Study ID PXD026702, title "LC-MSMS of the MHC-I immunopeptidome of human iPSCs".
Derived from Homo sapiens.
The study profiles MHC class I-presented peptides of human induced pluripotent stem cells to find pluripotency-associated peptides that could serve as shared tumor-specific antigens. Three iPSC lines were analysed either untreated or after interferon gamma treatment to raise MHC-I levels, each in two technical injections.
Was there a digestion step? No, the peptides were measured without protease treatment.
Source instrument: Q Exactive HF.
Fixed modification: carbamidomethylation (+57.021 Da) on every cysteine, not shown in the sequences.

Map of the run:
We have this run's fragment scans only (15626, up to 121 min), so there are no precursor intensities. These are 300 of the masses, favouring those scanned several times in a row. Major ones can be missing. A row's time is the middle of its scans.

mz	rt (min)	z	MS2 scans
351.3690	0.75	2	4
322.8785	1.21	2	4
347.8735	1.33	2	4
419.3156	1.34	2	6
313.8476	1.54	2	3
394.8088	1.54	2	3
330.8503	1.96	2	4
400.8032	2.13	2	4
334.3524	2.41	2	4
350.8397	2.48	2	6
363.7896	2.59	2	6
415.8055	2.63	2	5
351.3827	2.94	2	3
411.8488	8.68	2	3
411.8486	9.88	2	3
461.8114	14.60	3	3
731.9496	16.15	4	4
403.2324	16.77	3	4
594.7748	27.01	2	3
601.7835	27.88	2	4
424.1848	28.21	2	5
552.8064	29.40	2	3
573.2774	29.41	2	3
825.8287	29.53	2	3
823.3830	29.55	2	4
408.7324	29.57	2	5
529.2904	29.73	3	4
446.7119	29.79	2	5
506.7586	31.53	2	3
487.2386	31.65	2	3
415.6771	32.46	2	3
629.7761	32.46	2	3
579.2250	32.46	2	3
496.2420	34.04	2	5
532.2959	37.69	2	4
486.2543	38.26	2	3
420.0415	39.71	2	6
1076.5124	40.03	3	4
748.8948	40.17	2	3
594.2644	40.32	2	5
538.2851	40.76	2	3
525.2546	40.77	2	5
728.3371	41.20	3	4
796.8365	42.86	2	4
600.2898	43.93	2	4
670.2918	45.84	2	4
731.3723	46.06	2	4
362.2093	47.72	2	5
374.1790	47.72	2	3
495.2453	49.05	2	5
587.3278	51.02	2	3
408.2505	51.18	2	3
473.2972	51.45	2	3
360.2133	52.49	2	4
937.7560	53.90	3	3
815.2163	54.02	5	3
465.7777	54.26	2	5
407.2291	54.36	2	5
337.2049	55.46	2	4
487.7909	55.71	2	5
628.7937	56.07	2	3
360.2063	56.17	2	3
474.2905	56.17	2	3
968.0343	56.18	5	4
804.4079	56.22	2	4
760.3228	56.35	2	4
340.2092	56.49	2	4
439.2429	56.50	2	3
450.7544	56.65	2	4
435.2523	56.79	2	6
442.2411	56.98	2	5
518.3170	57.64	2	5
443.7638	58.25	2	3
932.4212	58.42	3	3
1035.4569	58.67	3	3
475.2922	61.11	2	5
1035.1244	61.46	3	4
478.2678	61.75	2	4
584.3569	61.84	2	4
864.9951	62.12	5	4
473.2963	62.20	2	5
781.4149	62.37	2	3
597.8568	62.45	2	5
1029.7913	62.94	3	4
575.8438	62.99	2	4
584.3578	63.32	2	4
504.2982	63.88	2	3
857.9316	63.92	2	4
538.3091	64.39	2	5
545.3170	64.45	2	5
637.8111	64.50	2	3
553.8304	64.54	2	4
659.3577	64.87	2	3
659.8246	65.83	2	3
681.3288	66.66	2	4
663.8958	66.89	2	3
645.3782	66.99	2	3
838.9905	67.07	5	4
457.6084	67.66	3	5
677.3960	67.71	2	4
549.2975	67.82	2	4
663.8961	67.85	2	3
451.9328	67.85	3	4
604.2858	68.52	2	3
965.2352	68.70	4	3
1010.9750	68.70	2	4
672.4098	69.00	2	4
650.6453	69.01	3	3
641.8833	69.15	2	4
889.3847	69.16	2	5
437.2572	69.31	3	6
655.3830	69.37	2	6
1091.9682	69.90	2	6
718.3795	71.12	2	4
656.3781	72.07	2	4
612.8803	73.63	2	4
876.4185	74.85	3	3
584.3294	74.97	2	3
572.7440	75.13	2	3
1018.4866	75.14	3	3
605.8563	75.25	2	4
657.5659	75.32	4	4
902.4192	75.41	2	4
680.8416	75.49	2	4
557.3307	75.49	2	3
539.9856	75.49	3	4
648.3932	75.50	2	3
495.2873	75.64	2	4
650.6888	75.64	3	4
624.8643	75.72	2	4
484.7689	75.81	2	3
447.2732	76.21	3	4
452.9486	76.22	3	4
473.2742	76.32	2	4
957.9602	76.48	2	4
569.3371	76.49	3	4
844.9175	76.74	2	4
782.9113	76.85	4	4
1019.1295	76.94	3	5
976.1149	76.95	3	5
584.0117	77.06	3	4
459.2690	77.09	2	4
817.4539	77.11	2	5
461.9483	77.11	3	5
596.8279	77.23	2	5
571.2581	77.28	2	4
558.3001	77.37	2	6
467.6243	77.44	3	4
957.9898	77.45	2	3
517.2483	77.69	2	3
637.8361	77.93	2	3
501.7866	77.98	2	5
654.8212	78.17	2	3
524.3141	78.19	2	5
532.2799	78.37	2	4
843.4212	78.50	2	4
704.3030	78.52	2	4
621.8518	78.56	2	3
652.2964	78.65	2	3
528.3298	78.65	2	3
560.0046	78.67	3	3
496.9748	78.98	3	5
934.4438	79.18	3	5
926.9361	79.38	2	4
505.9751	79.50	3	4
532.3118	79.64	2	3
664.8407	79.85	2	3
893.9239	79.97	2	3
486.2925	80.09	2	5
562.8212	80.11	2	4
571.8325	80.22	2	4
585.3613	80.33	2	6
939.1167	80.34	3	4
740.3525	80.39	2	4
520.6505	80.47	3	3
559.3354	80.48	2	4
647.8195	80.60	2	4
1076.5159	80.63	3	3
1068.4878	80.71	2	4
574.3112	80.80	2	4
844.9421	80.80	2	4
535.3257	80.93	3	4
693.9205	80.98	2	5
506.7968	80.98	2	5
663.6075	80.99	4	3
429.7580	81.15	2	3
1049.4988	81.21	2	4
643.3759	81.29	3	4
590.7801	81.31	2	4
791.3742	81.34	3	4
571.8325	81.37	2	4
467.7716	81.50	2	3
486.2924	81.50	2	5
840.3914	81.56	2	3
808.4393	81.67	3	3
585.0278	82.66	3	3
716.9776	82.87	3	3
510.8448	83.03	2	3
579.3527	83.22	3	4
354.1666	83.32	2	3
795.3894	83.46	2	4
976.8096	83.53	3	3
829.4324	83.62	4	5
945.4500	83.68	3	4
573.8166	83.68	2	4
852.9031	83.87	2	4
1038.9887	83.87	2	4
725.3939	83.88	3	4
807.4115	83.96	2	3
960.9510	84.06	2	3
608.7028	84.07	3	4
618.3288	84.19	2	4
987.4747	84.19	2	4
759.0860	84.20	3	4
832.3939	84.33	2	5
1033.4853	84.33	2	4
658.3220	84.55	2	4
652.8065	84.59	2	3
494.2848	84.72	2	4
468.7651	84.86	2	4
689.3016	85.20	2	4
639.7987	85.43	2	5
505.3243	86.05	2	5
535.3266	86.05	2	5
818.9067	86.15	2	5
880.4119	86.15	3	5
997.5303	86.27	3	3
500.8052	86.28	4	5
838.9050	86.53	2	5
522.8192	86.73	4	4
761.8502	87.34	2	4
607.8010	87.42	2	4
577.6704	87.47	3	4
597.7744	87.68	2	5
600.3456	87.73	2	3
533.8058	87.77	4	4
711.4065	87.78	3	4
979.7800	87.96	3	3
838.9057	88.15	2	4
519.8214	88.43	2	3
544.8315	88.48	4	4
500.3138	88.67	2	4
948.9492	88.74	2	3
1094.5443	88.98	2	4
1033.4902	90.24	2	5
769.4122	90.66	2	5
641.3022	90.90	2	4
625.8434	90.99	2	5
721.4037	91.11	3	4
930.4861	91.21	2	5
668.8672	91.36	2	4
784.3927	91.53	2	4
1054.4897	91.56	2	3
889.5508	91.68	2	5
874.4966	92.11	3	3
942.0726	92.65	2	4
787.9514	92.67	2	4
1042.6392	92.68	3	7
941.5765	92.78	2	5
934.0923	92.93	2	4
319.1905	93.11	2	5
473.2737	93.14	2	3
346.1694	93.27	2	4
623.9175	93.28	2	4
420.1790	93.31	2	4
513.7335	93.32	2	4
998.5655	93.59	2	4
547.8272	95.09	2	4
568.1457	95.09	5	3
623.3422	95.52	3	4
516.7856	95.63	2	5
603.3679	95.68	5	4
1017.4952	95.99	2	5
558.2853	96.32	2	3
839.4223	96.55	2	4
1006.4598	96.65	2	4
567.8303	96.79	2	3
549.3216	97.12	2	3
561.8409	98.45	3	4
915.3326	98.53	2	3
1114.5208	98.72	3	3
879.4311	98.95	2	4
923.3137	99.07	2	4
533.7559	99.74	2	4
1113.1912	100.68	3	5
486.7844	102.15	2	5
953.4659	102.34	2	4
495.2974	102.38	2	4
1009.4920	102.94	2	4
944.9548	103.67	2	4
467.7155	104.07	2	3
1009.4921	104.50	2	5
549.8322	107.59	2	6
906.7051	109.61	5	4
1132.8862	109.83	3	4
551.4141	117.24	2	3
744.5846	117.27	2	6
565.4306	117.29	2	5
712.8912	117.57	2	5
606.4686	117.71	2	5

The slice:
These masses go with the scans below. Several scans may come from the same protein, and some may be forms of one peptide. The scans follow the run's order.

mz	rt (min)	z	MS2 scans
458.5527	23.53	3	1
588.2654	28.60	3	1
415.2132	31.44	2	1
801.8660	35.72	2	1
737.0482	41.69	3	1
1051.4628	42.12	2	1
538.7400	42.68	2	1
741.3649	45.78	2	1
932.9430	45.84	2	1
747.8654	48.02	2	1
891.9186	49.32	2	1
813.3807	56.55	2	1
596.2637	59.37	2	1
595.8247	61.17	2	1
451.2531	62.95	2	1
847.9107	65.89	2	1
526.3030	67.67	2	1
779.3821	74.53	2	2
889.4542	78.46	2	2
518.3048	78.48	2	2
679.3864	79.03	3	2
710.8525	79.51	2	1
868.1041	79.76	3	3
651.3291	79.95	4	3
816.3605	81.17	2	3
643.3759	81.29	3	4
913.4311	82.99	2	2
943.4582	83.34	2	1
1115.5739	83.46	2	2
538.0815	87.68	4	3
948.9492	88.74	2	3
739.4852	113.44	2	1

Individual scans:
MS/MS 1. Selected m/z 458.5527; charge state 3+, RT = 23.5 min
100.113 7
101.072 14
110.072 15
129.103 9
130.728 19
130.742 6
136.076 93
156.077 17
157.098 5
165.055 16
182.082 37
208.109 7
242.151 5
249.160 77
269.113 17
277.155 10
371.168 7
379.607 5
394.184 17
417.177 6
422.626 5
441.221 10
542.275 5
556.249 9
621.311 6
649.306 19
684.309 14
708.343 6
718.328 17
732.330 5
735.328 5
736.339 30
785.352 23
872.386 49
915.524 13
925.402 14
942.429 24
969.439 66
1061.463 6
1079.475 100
Proposed peptide: YIQPSTQDREH (99%)
Source protein: RNA-binding protein 6 (RBM6, P78332)
Peak labels:
101.072  imm. Q
110.072  imm. H
136.076  imm. Y
156.077  y1
242.151  int. IQ
249.160  a2
277.155  b2
441.221  y3
556.249  y4
684.309  y5
785.352  y6
872.386  y7
969.439  y8

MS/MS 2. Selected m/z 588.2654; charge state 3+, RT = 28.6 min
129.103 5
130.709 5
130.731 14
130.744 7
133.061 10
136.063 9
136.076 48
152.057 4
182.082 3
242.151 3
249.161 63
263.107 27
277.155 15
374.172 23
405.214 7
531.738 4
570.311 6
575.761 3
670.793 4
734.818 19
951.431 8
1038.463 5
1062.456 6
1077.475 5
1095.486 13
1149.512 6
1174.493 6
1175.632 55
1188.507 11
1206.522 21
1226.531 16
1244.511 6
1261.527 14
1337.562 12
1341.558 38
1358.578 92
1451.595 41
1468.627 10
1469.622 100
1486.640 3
Relative to scan 1, this peptide measures about 389.14 Da heavier. The peaks in common include that scan's b2. Shifted by that mass: that scan's y6 to 1174.493 (y10 here), y7 to 1261.527 (y11 here), y8 to 1358.578 (y12 here).
Proposed peptide: YIQPSTQDREHSGMN (90%)
Source protein: RNA-binding protein 6 (RBM6, P78332)
Peak labels:
133.061  y1
136.076  imm. Y
242.151  int. IQ
249.161  a2
277.155  b2
405.214  b3
670.793  y12-H2O++
734.818  y13-H2O++
1174.493  y10
1244.511  y11-NH3
1261.527  y11
1341.558  y12-NH3
1358.578  y12
1468.627  y13-H2O
1469.622  y13-NH3
1486.640  y13

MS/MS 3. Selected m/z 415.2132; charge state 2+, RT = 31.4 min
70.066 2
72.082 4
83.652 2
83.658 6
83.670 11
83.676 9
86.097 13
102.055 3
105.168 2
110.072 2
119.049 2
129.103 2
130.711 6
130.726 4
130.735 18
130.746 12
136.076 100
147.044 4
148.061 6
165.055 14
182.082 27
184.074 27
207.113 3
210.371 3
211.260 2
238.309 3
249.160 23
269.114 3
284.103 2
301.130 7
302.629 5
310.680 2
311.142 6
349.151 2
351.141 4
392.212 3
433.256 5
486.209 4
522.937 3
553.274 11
Proposed peptide: unassigned

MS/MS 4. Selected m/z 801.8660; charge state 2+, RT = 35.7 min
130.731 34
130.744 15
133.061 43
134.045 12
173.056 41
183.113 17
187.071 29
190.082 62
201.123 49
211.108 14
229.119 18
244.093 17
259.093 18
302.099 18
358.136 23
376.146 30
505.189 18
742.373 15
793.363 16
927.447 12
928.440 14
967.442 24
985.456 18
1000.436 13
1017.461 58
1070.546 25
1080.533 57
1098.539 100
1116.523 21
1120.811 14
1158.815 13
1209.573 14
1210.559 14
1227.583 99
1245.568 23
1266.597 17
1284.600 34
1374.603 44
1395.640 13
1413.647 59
Proposed peptide: EVEEVREGGIEGEGN (99%)
Source protein: DBIRD complex subunit ZNF326 (ZNF326, Q5BKZ1)
Peak labels:
133.061  y1
173.056  y2-NH3
187.071  int. EG
190.082  y2
201.123  a2
211.108  b2-H2O
229.119  b2
244.093  int. EGG
259.093  int. EE
302.099  y3-NH3
358.136  y4-H2O
376.146  y4
505.189  y5
742.373  b6
928.440  b8
967.442  b9-H2O
985.456  b9
1000.436  y10-NH3
1017.461  y10
1070.546  a10
1080.533  b10-H2O
1098.539  b10
1116.523  y11
1209.573  b11-H2O
1210.559  b11-NH3
1227.583  b11
1245.568  y12
1266.597  b12-H2O
1284.600  b12
1374.603  y13
1395.640  b13-H2O
1413.647  b13

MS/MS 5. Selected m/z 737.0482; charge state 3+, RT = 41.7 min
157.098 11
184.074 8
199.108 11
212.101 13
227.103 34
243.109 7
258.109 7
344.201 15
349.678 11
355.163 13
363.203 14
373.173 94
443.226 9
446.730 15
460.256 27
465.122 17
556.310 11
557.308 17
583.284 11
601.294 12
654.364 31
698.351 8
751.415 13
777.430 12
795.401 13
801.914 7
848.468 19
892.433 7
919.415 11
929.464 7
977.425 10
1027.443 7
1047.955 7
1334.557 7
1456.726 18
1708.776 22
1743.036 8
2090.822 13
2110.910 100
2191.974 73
Proposed peptide: QATQTAPPPPPPPPPPPPAPEQ (60%)
Source protein: Large proline-rich protein BAG6 (BAG6, P46379), if the peptide is right
Peak labels:
258.109  y2-H2O
355.163  y3-H2O
363.203  int. APPP
373.173  y3
460.256  int. PPPPA
557.308  int. PPPPPA
583.284  b6-H2O
601.294  b6
698.351  b7
795.401  b8

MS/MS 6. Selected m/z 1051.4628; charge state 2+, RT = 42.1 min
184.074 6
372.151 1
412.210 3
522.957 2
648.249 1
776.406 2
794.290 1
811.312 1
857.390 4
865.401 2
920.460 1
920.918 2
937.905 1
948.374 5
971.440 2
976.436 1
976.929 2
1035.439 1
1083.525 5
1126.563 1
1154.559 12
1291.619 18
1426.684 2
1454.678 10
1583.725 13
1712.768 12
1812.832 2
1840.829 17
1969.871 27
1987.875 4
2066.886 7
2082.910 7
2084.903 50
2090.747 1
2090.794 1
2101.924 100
Proposed peptide: NLGRTYASGYAHYEEQEN (99%)
Source protein: Zinc finger protein 330 (ZNF330, Q9Y3S2)
Peak labels:
372.151  y3-H2O
648.249  y5
776.406  b7
794.290  y6-NH3
811.312  y6
920.460  b9
920.918  b16++
937.905  y16++
948.374  y7
976.436  b17-H2O++
976.929  b17-NH3++
1083.525  b10
1126.563  a11
1154.559  b11
1291.619  b12
1426.684  a13
1454.678  b13
1583.725  b14
1712.768  b15
1812.832  a16
1840.829  b16
1969.871  b17
1987.875  y17
2101.924  precursor

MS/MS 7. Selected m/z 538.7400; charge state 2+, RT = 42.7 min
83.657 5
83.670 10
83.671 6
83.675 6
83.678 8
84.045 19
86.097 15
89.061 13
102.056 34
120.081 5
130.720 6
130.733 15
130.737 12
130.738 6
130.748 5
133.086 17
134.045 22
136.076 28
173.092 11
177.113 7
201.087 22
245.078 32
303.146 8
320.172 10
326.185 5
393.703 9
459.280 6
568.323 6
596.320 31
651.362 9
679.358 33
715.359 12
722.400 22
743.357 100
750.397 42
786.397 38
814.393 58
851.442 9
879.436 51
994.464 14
Proposed peptide: YRLYM[Oxidation]AED (99%)
Source protein: Cytochrome b5 (CYB5A, P00167)
Peak labels:
84.045  imm. E-H2O
86.097  imm. L/I
102.056  imm. E
134.045  y1
136.076  imm. Y
245.078  y2-H2O
303.146  b2-NH3
320.172  b2
568.323  a4
596.320  b4
679.358  b5-CH4SO
715.359  a5
743.357  b5
750.397  b6-CH4SO
786.397  a6
814.393  b6
879.436  b7-CH4SO

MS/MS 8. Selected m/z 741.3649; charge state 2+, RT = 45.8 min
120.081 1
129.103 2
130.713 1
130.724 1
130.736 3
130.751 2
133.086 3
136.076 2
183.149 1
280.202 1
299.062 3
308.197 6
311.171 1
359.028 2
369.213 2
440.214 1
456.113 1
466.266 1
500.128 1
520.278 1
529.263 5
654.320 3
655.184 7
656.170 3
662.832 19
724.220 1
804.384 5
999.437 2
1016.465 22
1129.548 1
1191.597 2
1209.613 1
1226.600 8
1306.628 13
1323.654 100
Proposed peptide: SAPPIPDSRLGEEN (90%)
Source protein: Calcium homeostasis endoplasmic reticulum protein (CHERP, Q8IWX8)
Peak labels:
308.197  int. PPI
466.266  b5
520.278  int. PPIPD
804.384  y7
999.437  y9-NH3
1016.465  y9
1129.548  y10
1226.600  y11
1306.628  y12-NH3
1323.654  y12

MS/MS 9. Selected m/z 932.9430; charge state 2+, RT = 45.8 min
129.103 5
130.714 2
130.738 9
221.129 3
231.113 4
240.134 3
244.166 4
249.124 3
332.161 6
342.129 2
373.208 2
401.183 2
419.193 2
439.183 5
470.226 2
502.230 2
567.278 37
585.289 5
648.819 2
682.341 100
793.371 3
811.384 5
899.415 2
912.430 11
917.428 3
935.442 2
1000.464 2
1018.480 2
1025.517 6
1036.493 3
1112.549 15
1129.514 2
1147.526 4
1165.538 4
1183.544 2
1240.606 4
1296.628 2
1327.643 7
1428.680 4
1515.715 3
Proposed peptide: FTTSTSQSLTEPPDEKP (99%)
Source protein: Late secretory pathway protein AVL9 homolog (AVL9, Q8NBF6)
Peak labels:
221.129  a2
231.113  b2-H2O
244.166  y2
249.124  b2
332.161  b3-H2O
342.129  int. PDE
373.208  y3
419.193  b4-H2O
439.183  int. EPPD
470.226  y4-H2O
567.278  y5-H2O
585.289  y5
682.341  y6
793.371  y7-H2O
811.384  y7
912.430  y8
935.442  b9-H2O
1025.517  y9
1036.493  b10-H2O
1112.549  y10
1165.538  b11-H2O
1183.544  b11
1240.606  y11
1327.643  y12
1428.680  y13
1515.715  y14

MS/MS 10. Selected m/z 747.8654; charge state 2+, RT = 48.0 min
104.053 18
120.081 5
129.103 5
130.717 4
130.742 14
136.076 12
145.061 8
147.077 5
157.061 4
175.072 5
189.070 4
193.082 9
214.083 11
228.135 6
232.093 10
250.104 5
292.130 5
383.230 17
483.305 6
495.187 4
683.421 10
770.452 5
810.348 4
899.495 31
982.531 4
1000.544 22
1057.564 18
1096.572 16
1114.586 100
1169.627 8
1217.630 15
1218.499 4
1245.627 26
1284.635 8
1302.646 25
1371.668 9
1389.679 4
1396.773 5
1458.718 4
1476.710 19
Proposed peptide: INVRLSSETGGMGSS (99%)
Source protein: Poly(rC)-binding protein 2 (PCBP2, Q15366)
Peak labels:
104.053  imm. M
145.061  int. GS
175.072  y2-H2O
189.070  int. GM
193.082  y2
228.135  b2
232.093  y3-H2O
250.104  y3
483.305  b4
495.187  y6
683.421  b6
770.452  b7
899.495  b8
982.531  b9-H2O
1000.544  b9
1057.564  b10
1096.572  b11-H2O
1114.586  b11
1217.630  a12
1245.627  b12
1284.635  b13-H2O
1302.646  b13
1371.668  b14-H2O
1389.679  b14

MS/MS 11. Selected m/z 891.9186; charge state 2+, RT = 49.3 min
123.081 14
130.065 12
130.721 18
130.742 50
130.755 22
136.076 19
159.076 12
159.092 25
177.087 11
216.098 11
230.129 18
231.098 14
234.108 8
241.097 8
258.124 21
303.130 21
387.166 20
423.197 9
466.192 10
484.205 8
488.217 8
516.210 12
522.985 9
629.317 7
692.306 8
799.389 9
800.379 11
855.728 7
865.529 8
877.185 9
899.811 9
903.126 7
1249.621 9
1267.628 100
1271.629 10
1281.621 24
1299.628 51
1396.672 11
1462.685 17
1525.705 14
Proposed peptide: WAEEPTNRTTLYSGTG (99%)
Source protein: Phosphatase and actin regulator 2 (PHACTR2, O75167)
Peak labels:
136.076  imm. Y
159.076  y2-H2O
159.092  imm. W
177.087  y2
216.098  y3-H2O
230.129  a2
234.108  y3
258.124  b2
303.130  y4-H2O
387.166  b3
466.192  y5-H2O
484.205  y5
488.217  a4
516.210  b4
799.389  y8
1249.621  y12-H2O
1267.628  y12
1281.621  b11-H2O
1299.628  b11
1396.672  y13
1462.685  b12
1525.705  y14

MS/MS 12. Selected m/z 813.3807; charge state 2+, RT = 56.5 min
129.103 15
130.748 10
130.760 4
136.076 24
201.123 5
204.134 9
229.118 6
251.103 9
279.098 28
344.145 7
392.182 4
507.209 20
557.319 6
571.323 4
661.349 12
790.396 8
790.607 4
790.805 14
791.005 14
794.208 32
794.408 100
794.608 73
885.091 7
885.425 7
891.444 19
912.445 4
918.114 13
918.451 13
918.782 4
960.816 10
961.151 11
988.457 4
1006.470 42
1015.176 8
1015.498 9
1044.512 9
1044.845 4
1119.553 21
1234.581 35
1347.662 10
Proposed peptide: YDIDLDTETEQVKG (99%)
Source protein: Monofunctional C1-tetrahydrofolate synthase, mitochondrial (MTHFD1L, Q6UB35)
Peak labels:
136.076  imm. Y
204.134  y2
251.103  a2
279.098  b2
344.145  int. DID
392.182  b3
507.209  b4
661.349  y6
790.396  y7
891.444  y8
988.457  y9-H2O
1006.470  y9
1119.553  y10
1234.581  y11
1347.662  y12

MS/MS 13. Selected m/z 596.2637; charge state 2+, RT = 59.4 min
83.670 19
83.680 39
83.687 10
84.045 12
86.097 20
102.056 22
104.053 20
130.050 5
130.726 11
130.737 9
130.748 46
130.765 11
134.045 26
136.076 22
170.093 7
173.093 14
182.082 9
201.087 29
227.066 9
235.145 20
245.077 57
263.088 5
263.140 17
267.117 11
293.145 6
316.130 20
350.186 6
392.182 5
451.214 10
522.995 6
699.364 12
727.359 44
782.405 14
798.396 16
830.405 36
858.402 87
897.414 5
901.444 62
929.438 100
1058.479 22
Compared with scan 7, this peptide measures about 115.05 Da heavier. Recurring here: scan 7's y1. Shifted by that mass: scan 7's b5 to 858.402 (b6 here), b6 to 929.438 (b7 here).
Proposed peptide: MYRLYMAED (99%)
Source protein: Cytochrome b5 (CYB5A, P00167)
Peak labels:
84.045  imm. E-H2O
86.097  imm. L/I
102.056  imm. E
104.053  imm. M
134.045  y1
136.076  imm. Y
173.093  int. AE-CO
201.087  int. AE
245.077  y2-H2O
263.088  y2
267.117  a2
451.214  b3
699.364  a5
727.359  b5
830.405  a6
858.402  b6
897.414  y7
901.444  a7
929.438  b7
1058.479  b8

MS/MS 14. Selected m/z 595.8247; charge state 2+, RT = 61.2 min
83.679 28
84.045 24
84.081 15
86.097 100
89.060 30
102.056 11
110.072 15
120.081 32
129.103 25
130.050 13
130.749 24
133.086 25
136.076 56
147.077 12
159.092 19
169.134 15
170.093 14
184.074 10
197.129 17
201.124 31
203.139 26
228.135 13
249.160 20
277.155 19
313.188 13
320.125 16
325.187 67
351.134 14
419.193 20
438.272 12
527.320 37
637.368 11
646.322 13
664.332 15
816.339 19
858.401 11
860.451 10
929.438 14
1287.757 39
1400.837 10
Proposed peptide: YSSVVQPVQLA (90%)
Source protein: Calcium homeostasis endoplasmic reticulum protein (CHERP, Q8IWX8)
Peak labels:
84.045  imm. Q-NH3
86.097  imm. L/I
136.076  imm. Y
203.139  y2
313.188  y3-H2O
320.125  b3-H2O
325.187  int. VQP
419.193  b4-H2O
438.272  int. PVQL
527.320  y5
646.322  b6-H2O
664.332  b6
860.451  b8

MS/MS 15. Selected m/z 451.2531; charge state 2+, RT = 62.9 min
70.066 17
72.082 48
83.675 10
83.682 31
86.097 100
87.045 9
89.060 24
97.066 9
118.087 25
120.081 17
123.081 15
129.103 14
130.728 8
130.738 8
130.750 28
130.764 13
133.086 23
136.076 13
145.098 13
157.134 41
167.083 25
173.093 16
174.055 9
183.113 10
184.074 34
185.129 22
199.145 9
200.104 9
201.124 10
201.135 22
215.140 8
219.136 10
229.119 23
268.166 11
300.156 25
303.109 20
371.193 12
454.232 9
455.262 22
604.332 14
Proposed peptide: LADLATAQV (55%); else LDAALATLN (15%); else ALDALTQLG (10%)
Another sequence also explains some of the peaks.
Source protein: Zinc finger protein ZIC 5 (ZIC5, Q96T25), if the peptide is right
Peak labels under the best match:
72.082  imm. V
86.097  imm. L/I
118.087  y1
157.134  a2
185.129  b2
229.119  y2-NH3
300.156  b3
371.193  int. ADLA

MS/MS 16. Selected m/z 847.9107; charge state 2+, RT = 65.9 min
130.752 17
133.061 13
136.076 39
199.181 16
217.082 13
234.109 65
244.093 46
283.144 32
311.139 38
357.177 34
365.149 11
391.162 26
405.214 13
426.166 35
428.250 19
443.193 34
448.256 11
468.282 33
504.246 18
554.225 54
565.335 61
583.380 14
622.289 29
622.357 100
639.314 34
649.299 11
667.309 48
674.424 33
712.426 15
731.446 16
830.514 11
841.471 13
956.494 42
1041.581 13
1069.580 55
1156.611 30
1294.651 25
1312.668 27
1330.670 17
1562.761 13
Proposed peptide: IIDKLEEDISSSMTN (99%)
Source protein: Poly(rC)-binding protein 2 (PCBP2, Q15366)
Peak labels:
133.061  y1
199.181  a2
217.082  y2-NH3
234.109  y2
365.149  y3
583.380  b5
712.426  b6
841.471  b7
956.494  b8
1041.581  a9
1069.580  b9
1156.611  b10
1312.668  b12-H2O
1330.670  b12
1562.761  b14

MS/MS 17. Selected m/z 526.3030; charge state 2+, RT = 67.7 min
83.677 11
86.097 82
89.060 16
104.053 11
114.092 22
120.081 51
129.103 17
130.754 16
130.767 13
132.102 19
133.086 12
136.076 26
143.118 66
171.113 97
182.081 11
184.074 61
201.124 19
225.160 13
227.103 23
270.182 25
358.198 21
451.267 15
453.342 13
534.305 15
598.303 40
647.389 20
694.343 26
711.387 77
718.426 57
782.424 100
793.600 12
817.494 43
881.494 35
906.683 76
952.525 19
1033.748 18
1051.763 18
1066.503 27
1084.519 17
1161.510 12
Proposed peptide: VAVALM[Oxidation]YRL (99%)
Source protein: Cytochrome b5 (CYB5A, P00167)
Peak labels:
86.097  imm. L/I
104.053  imm. M
114.092  y1-H2O
132.102  y1
136.076  imm. Y
143.118  a2
171.113  b2
270.182  b3
451.267  y3
534.305  y4-CH4SO
598.303  y4
647.389  y5-CH4SO
711.387  y5
718.426  y6-CH4SO
782.424  y6
817.494  y7-CH4SO
881.494  y7
952.525  y8

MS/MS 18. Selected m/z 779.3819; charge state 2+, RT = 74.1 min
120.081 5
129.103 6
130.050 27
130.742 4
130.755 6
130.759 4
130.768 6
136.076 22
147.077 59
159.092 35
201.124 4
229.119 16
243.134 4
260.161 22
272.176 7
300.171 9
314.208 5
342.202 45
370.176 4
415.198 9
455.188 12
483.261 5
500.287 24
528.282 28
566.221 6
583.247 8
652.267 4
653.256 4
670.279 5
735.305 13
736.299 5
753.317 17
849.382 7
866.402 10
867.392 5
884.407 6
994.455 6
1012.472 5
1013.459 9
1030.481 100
Proposed peptide: IDLWPGNGEGASTLQ (90%)
Source protein: Drebrin (DBN1, Q16643)
Peak labels:
130.050  y1-NH3
147.077  y1
159.092  imm. W
201.124  a2
229.119  b2
243.134  y2-NH3
260.161  y2
272.176  int. LW-CO
300.171  int. LW
314.208  a3
342.202  b3
415.198  int. DLW
455.188  int. PGNGE
500.287  a4
528.282  b4
1012.472  y11-H2O
1013.459  y11-NH3
1030.481  y11

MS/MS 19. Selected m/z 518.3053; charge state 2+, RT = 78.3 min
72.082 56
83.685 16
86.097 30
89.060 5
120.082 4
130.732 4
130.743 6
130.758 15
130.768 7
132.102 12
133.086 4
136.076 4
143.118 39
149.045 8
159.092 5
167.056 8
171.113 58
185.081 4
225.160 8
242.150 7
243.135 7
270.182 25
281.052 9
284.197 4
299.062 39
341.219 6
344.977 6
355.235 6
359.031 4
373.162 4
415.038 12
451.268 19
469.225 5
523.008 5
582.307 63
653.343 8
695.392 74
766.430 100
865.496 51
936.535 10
Compared with scan 17, the neutral mass is about 16.00 Da lighter. Shared peaks include scan 17's b2, b3, y1 and y3. Moved by the same mass: that scan's y4 to 582.307, y5 to 695.392, y6 to 766.430, y7 to 865.496, y8 to 936.535.
Proposed peptide: VAVALMYRL (99%)
Source protein: Cytochrome b5 (CYB5A, P00167)
Peak labels:
72.082  imm. V
86.097  imm. L/I
132.102  y1
136.076  imm. Y
143.118  a2
171.113  b2
242.150  int. AVA
270.182  b3
284.197  int. VAL
341.219  b4
355.235  int. AVAL
451.268  y3
582.307  y4
695.392  y5
766.430  y6
865.496  y7
936.535  y8

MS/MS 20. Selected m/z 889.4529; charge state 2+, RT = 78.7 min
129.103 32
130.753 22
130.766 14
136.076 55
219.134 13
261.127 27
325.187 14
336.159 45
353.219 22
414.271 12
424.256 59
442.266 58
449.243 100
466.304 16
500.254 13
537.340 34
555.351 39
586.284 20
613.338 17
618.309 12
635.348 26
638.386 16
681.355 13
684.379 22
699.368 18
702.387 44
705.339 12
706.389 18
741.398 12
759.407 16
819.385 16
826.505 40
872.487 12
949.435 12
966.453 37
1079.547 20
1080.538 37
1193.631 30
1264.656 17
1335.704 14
Proposed peptide: LGSDAAALLFNSKNEDL (90%)
Source protein: Lanosterol 14-alpha demethylase (CYP51A1, Q16850)
Peak labels:
586.284  b7
618.309  y5
681.355  b8-H2O
699.368  b8
705.339  y6
819.385  y7
949.435  y8-NH3
966.453  y8
1079.547  y9

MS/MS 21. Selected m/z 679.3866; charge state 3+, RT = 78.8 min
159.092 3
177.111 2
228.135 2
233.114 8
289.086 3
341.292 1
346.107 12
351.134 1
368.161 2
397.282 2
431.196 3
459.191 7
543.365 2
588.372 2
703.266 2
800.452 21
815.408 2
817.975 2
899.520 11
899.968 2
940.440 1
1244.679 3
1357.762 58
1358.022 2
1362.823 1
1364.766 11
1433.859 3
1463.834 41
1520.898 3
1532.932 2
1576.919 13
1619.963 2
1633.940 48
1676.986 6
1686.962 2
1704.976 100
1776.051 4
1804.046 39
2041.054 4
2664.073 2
Proposed peptide: SPSPKAGAATGRIVAVIGAVVD (90%)
Source protein: ATP synthase F(1) complex subunit beta, mitochondrial (ATP5F1B, P06576)
Peak labels:
228.135  int. GAV
233.114  y2
1364.766  b15
1463.834  b16
1576.919  b17
1633.940  b18
1676.986  a19
1686.962  b19-H2O
1704.976  b19
1776.051  a20
1804.046  b20

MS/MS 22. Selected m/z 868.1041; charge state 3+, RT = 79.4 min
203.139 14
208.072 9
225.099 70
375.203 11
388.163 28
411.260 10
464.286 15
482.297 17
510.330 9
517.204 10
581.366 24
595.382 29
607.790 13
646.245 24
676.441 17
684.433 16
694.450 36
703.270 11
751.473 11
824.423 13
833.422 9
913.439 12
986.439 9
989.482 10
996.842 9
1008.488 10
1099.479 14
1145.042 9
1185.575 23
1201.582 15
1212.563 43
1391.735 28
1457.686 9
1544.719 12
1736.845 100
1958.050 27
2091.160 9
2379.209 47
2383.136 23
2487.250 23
Proposed peptide: SHYEEGPGKNLPFSVENKWSLLA (90%)
Source protein: Cytochrome c oxidase subunit 7C, mitochondrial (COX7C, P15954)
Peak labels:
203.139  y2
225.099  b2
388.163  b3
517.204  b4
646.245  b5
703.270  b6
1099.479  b10
1212.563  b11
2383.136  b21-NH3

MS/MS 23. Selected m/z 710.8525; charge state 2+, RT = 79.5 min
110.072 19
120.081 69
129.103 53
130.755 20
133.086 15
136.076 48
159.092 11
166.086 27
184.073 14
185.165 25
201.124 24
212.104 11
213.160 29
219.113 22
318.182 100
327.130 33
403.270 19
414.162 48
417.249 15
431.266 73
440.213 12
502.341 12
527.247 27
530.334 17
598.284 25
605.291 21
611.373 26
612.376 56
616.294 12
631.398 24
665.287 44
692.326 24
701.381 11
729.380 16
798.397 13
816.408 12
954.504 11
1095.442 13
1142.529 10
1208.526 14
Proposed peptide: AALSESGISPNDLF (90%)
Source protein: Protein strawberry notch homolog 1 (SBNO1, A3KN83)
Peak labels:
120.081  imm. F
166.086  y1
327.130  int. PND
414.162  int. SPND
440.213  int. PNDL
598.284  b7-H2O
605.291  y5
616.294  b7
692.326  y6
701.381  a8
729.380  b8
798.397  b9-H2O
816.408  b9
1142.529  b12

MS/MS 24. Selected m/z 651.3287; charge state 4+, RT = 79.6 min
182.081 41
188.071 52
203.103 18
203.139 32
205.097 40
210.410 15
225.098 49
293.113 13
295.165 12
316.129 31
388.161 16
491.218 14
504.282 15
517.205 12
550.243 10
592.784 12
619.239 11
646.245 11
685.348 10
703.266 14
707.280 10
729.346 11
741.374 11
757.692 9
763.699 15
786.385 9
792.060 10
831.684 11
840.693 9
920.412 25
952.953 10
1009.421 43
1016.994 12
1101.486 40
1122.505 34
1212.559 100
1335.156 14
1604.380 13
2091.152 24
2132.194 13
Same neutral mass as scan 22, at another charge and at about the same time. Recurring here: scan 22's b2, b3, b4, b5, b6, b11 and y2.
Proposed peptide: SHYEEGPGKNLPFSVENKWSLLA (90%)
Source protein: Cytochrome c oxidase subunit 7C, mitochondrial (COX7C, P15954)
Peak labels:
203.139  y2
225.098  b2
388.161  b3
517.205  b4
550.243  b10++
646.245  b5
703.266  b6
1212.559  b11

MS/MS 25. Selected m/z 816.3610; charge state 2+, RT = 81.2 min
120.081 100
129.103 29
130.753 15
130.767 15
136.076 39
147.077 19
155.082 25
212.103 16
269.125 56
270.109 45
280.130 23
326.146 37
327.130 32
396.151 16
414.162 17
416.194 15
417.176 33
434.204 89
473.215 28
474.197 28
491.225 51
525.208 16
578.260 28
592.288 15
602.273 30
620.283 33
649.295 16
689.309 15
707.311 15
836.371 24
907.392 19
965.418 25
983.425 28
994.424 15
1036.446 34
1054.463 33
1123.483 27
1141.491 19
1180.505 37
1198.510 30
Proposed peptide: FGGPGGFSFEASGPGNF (98%)
Source protein: DnaJ homolog subfamily C member 7 (DNAJC7, Q99615)
Peak labels:
120.081  imm. F
155.082  int. GP
212.103  int. GGP
269.125  int. PGN
280.130  y2
326.146  int. GPGN
416.194  b5
417.176  y4-NH3
434.204  y4
473.215  b6
474.197  y5-NH3
491.225  y5
578.260  y6
592.288  a7
602.273  b7-H2O
620.283  b7
649.295  y7
689.309  b8-H2O
707.311  b8
836.371  b9-H2O
907.392  y9-H2O
965.418  b10-H2O
983.425  b10
994.424  y10-H2O
1036.446  b11-H2O
1054.463  b11
1123.483  b12-H2O
1141.491  b12
1180.505  b13-H2O
1198.510  b13

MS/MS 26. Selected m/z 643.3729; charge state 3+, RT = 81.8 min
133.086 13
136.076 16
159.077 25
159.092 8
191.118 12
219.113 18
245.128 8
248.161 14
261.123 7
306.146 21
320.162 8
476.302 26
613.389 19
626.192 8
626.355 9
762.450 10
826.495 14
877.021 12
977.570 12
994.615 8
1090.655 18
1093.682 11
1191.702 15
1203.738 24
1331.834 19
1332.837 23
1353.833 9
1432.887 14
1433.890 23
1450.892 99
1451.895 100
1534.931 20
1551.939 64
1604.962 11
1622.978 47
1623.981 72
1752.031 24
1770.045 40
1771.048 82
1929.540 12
Proposed peptide: SAFATPFLVVRHQLLKT (99%)
Source protein: Cytochrome c oxidase subunit 7C, mitochondrial (COX7C, P15954)
Peak labels:
159.077  b2
191.118  int. AF-CO
219.113  int. AF
245.128  int. PF
248.161  y2
306.146  b3
320.162  int. FAT
877.021  y15-NH3++
994.615  y8
1093.682  y9
1353.833  y11
1432.887  y12-H2O
1433.890  y12-H2O isotope
1450.892  y12
1451.895  y12 isotope
1551.939  y13
1604.962  y14-H2O
1622.978  y14
1623.981  y14 isotope
1752.031  y15-H2O
1770.045  y15
1771.048  y15 isotope

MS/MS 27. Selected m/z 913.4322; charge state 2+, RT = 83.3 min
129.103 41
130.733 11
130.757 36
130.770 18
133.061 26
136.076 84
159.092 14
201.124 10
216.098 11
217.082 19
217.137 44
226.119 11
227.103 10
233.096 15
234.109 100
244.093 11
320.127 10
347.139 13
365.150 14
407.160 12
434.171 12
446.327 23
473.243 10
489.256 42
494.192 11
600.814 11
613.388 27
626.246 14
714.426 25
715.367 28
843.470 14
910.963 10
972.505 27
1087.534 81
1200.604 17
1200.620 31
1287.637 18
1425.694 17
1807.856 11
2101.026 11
Against scan 16, the neutral mass is about 131.04 Da heavier. The peaks in common include scan 16's y1, y2 and y3. Moved by the same mass: that scan's b5 to 714.426 (b6 here), b6 to 843.470 (b7 here), b7 to 972.505 (b8 here), b8 to 1087.534 (b9 here), b9 to 1200.620 (b10 here).
Proposed peptide: MIIDKLEEDISSSMTN (99%)
Source protein: Poly(rC)-binding protein 2 (PCBP2, Q15366)
Peak labels:
133.061  y1
201.124  int. IS
216.098  y2-H2O
217.082  y2-NH3
217.137  a2
233.096  int. MT
234.109  y2
320.127  int. SMT
347.139  y3-H2O
365.150  y3
407.160  int. SSMT
434.171  y4-H2O
473.243  b4
600.814  b10++
626.246  y6
714.426  b6
843.470  b7
972.505  b8
1087.534  b9
1200.620  b10

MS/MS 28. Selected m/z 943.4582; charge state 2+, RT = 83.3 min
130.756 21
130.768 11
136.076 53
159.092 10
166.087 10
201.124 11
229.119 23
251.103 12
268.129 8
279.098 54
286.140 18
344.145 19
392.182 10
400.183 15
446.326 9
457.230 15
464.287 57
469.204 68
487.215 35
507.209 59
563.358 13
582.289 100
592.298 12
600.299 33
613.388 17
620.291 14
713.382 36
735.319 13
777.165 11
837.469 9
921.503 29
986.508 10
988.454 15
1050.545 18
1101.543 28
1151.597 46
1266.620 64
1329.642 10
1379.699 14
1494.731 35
Compared with scan 12, this peptide measures about 260.15 Da heavier. Recurring here: that scan's b2, b3 and b4. Moved by the same mass: scan 12's y2 to 464.287 (y4 here), y6 to 921.503 (y8 here), y7 to 1050.545 (y9 here), y8 to 1151.597 (y10 here), y9 to 1266.620 (y11 here).
Proposed peptide: YDIDLDTETEQVKGLF (99%)
Source protein: Monofunctional C1-tetrahydrofolate synthase, mitochondrial (MTHFD1L, Q6UB35)
Peak labels:
136.076  imm. Y
166.087  y1
201.124  int. DI-CO
229.119  int. DI
251.103  a2
279.098  b2
344.145  int. DID
392.182  b3
457.230  int. DIDL
464.287  y4
507.209  b4
563.358  y5
592.298  a5
620.291  b5
735.319  b6
921.503  y8
1050.545  y9
1151.597  y10
1266.620  y11
1379.699  y12
1494.731  y13

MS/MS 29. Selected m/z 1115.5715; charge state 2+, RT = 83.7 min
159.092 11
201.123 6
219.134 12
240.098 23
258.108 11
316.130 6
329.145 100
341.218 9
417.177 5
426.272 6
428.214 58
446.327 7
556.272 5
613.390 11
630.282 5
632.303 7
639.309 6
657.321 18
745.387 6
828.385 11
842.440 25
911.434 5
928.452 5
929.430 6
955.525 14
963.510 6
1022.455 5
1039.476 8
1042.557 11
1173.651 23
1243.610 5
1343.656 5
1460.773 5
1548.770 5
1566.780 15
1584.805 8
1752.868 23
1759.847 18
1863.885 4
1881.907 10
Proposed peptide: [Acetyl]-SQAVQTNGTQPLSKTWELSL (99%)
Source protein: E3 ubiquitin-protein ligase RING2 (RNF2, Q99496)
Peak labels:
159.092  imm. W
201.123  y2-H2O
219.134  y2
240.098  b2-H2O
258.108  b2
316.130  int. WE
329.145  b3
417.177  int. TWE
426.272  int. PLSK
428.214  b4
556.272  b5
639.309  b6-H2O
657.321  b6
828.385  b8
929.430  b9
963.510  y8
1039.476  b10-H2O
1173.651  y10
1566.780  b15-NH3
1752.868  b16-NH3
1881.907  b17-NH3

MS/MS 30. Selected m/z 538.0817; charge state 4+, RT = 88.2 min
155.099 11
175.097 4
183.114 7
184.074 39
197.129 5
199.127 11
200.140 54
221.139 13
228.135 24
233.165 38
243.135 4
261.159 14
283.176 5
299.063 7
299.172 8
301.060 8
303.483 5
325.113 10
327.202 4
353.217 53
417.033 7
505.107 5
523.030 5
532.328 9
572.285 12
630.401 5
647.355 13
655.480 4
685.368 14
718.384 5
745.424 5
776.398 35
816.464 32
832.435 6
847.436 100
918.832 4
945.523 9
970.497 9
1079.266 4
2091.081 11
Proposed peptide: unknown

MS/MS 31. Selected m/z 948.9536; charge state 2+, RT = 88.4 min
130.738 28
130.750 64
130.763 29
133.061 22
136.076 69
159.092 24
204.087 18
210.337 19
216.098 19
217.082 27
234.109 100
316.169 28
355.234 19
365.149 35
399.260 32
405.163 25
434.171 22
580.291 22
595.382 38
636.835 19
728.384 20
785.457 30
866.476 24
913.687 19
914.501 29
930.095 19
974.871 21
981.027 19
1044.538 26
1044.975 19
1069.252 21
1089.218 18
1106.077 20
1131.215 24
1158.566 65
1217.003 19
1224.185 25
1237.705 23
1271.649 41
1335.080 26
Relative to scan 27, this peptide measures about 71.04 Da heavier. Recurring here: that scan's y1, y2 and y3. Moved by the same mass: that scan's b6 to 785.457 (b7 here), b7 to 914.501 (b8 here), b9 to 1158.566 (b10 here), b10 to 1271.649 (b11 here).
Proposed peptide: AMIIDKLEEDISSSMTN (99%)
Source protein: Poly(rC)-binding protein 2 (PCBP2, Q15366)
Peak labels:
133.061  y1
216.098  y2-H2O
217.082  y2-NH3
234.109  y2
316.169  b3
365.149  y3
434.171  y4-H2O
785.457  b7
914.501  b8
1158.566  b10
1271.649  b11

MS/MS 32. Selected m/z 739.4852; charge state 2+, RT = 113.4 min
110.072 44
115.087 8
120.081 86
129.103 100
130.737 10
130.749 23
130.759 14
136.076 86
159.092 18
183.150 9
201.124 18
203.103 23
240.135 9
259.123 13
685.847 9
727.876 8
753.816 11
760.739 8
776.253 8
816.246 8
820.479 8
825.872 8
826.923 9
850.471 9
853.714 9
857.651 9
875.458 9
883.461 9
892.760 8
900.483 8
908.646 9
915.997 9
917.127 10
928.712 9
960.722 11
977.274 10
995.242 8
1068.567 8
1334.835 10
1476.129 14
Proposed peptide: unidentified

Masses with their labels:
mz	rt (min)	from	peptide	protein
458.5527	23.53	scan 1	YIQPSTQDREH	RBM6
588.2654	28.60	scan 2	YIQPSTQDREHSGMN	RBM6
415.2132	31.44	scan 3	no label	-
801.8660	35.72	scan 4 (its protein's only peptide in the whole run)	EVEEVREGGIEGEGN	ZNF326 (rests on one peptide)
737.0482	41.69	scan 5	QATQTAPPPPPPPPPPPPAPEQ (uncertain)	BAG6, if the peptide is right
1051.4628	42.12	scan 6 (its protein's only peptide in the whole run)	NLGRTYASGYAHYEEQEN	ZNF330 (rests on one peptide)
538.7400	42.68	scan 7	YRLYM[Oxidation]AED	CYB5A
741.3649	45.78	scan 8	SAPPIPDSRLGEEN	CHERP
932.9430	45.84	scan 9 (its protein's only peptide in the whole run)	FTTSTSQSLTEPPDEKP	AVL9 (rests on one peptide)
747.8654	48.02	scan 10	INVRLSSETGGMGSS	PCBP2
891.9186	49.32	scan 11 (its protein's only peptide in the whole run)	WAEEPTNRTTLYSGTG	PHACTR2 (rests on one peptide)
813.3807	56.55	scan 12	YDIDLDTETEQVKG	MTHFD1L
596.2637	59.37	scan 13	MYRLYMAED	CYB5A
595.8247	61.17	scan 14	YSSVVQPVQLA	CHERP
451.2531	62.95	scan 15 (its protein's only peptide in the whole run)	LADLATAQV (uncertain)	ZIC5, if the peptide is right (rests on one peptide)
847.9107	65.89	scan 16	IIDKLEEDISSSMTN	PCBP2
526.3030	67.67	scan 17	VAVALM[Oxidation]YRL	CYB5A
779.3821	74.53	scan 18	IDLWPGNGEGASTLQ	DBN1
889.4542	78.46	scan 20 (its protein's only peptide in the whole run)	LGSDAAALLFNSKNEDL	CYP51A1 (rests on one peptide)
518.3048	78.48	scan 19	VAVALMYRL	CYB5A
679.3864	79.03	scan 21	SPSPKAGAATGRIVAVIGAVVD	ATP5F1B
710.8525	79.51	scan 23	AALSESGISPNDLF	SBNO1
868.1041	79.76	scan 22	SHYEEGPGKNLPFSVENKWSLLA	COX7C
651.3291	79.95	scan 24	SHYEEGPGKNLPFSVENKWSLLA	COX7C
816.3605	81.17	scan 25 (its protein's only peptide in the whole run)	FGGPGGFSFEASGPGNF	DNAJC7 (rests on one peptide)
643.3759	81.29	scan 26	SAFATPFLVVRHQLLKT	COX7C
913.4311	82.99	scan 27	MIIDKLEEDISSSMTN	PCBP2
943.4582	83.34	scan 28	YDIDLDTETEQVKGLF	MTHFD1L
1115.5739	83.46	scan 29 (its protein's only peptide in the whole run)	[Acetyl]-SQAVQTNGTQPLSKTWELSL	RNF2 (rests on one peptide)
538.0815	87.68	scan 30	no label	-
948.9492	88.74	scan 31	AMIIDKLEEDISSSMTN	PCBP2
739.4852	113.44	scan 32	no label	-

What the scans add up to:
- Scans 1 and 2: 2 peptides of RNA-binding protein 6 (RBM6, P78332). These scans cover residues 295-309 of its 1123 residues.
- Scans 7, 13, 17 and 19: 3 peptides of Cytochrome b5 (CYB5A, P00167). These scans cover residues 121-134 of its 134 residues.
- Scans 8 and 14: 2 peptides of Calcium homeostasis endoplasmic reticulum protein (CHERP, Q8IWX8). These scans cover residues 299-309 and 830-843 of its 916 residues.
- Scans 10, 16, 27 and 31: 4 peptides of Poly(rC)-binding protein 2 (PCBP2, Q15366). These scans cover residues 73-89 and 351-365 of its 365 residues.
- Scans 12 and 28: 2 peptides of Monofunctional C1-tetrahydrofolate synthase, mitochondrial (MTHFD1L, Q6UB35). These scans cover residues 963-978 of its 978 residues.
- Scans 22, 24 and 26: 2 peptides of Cytochrome c oxidase subunit 7C, mitochondrial (COX7C, P15954). These scans cover residues 17-39 and 47-63 of its 63 residues.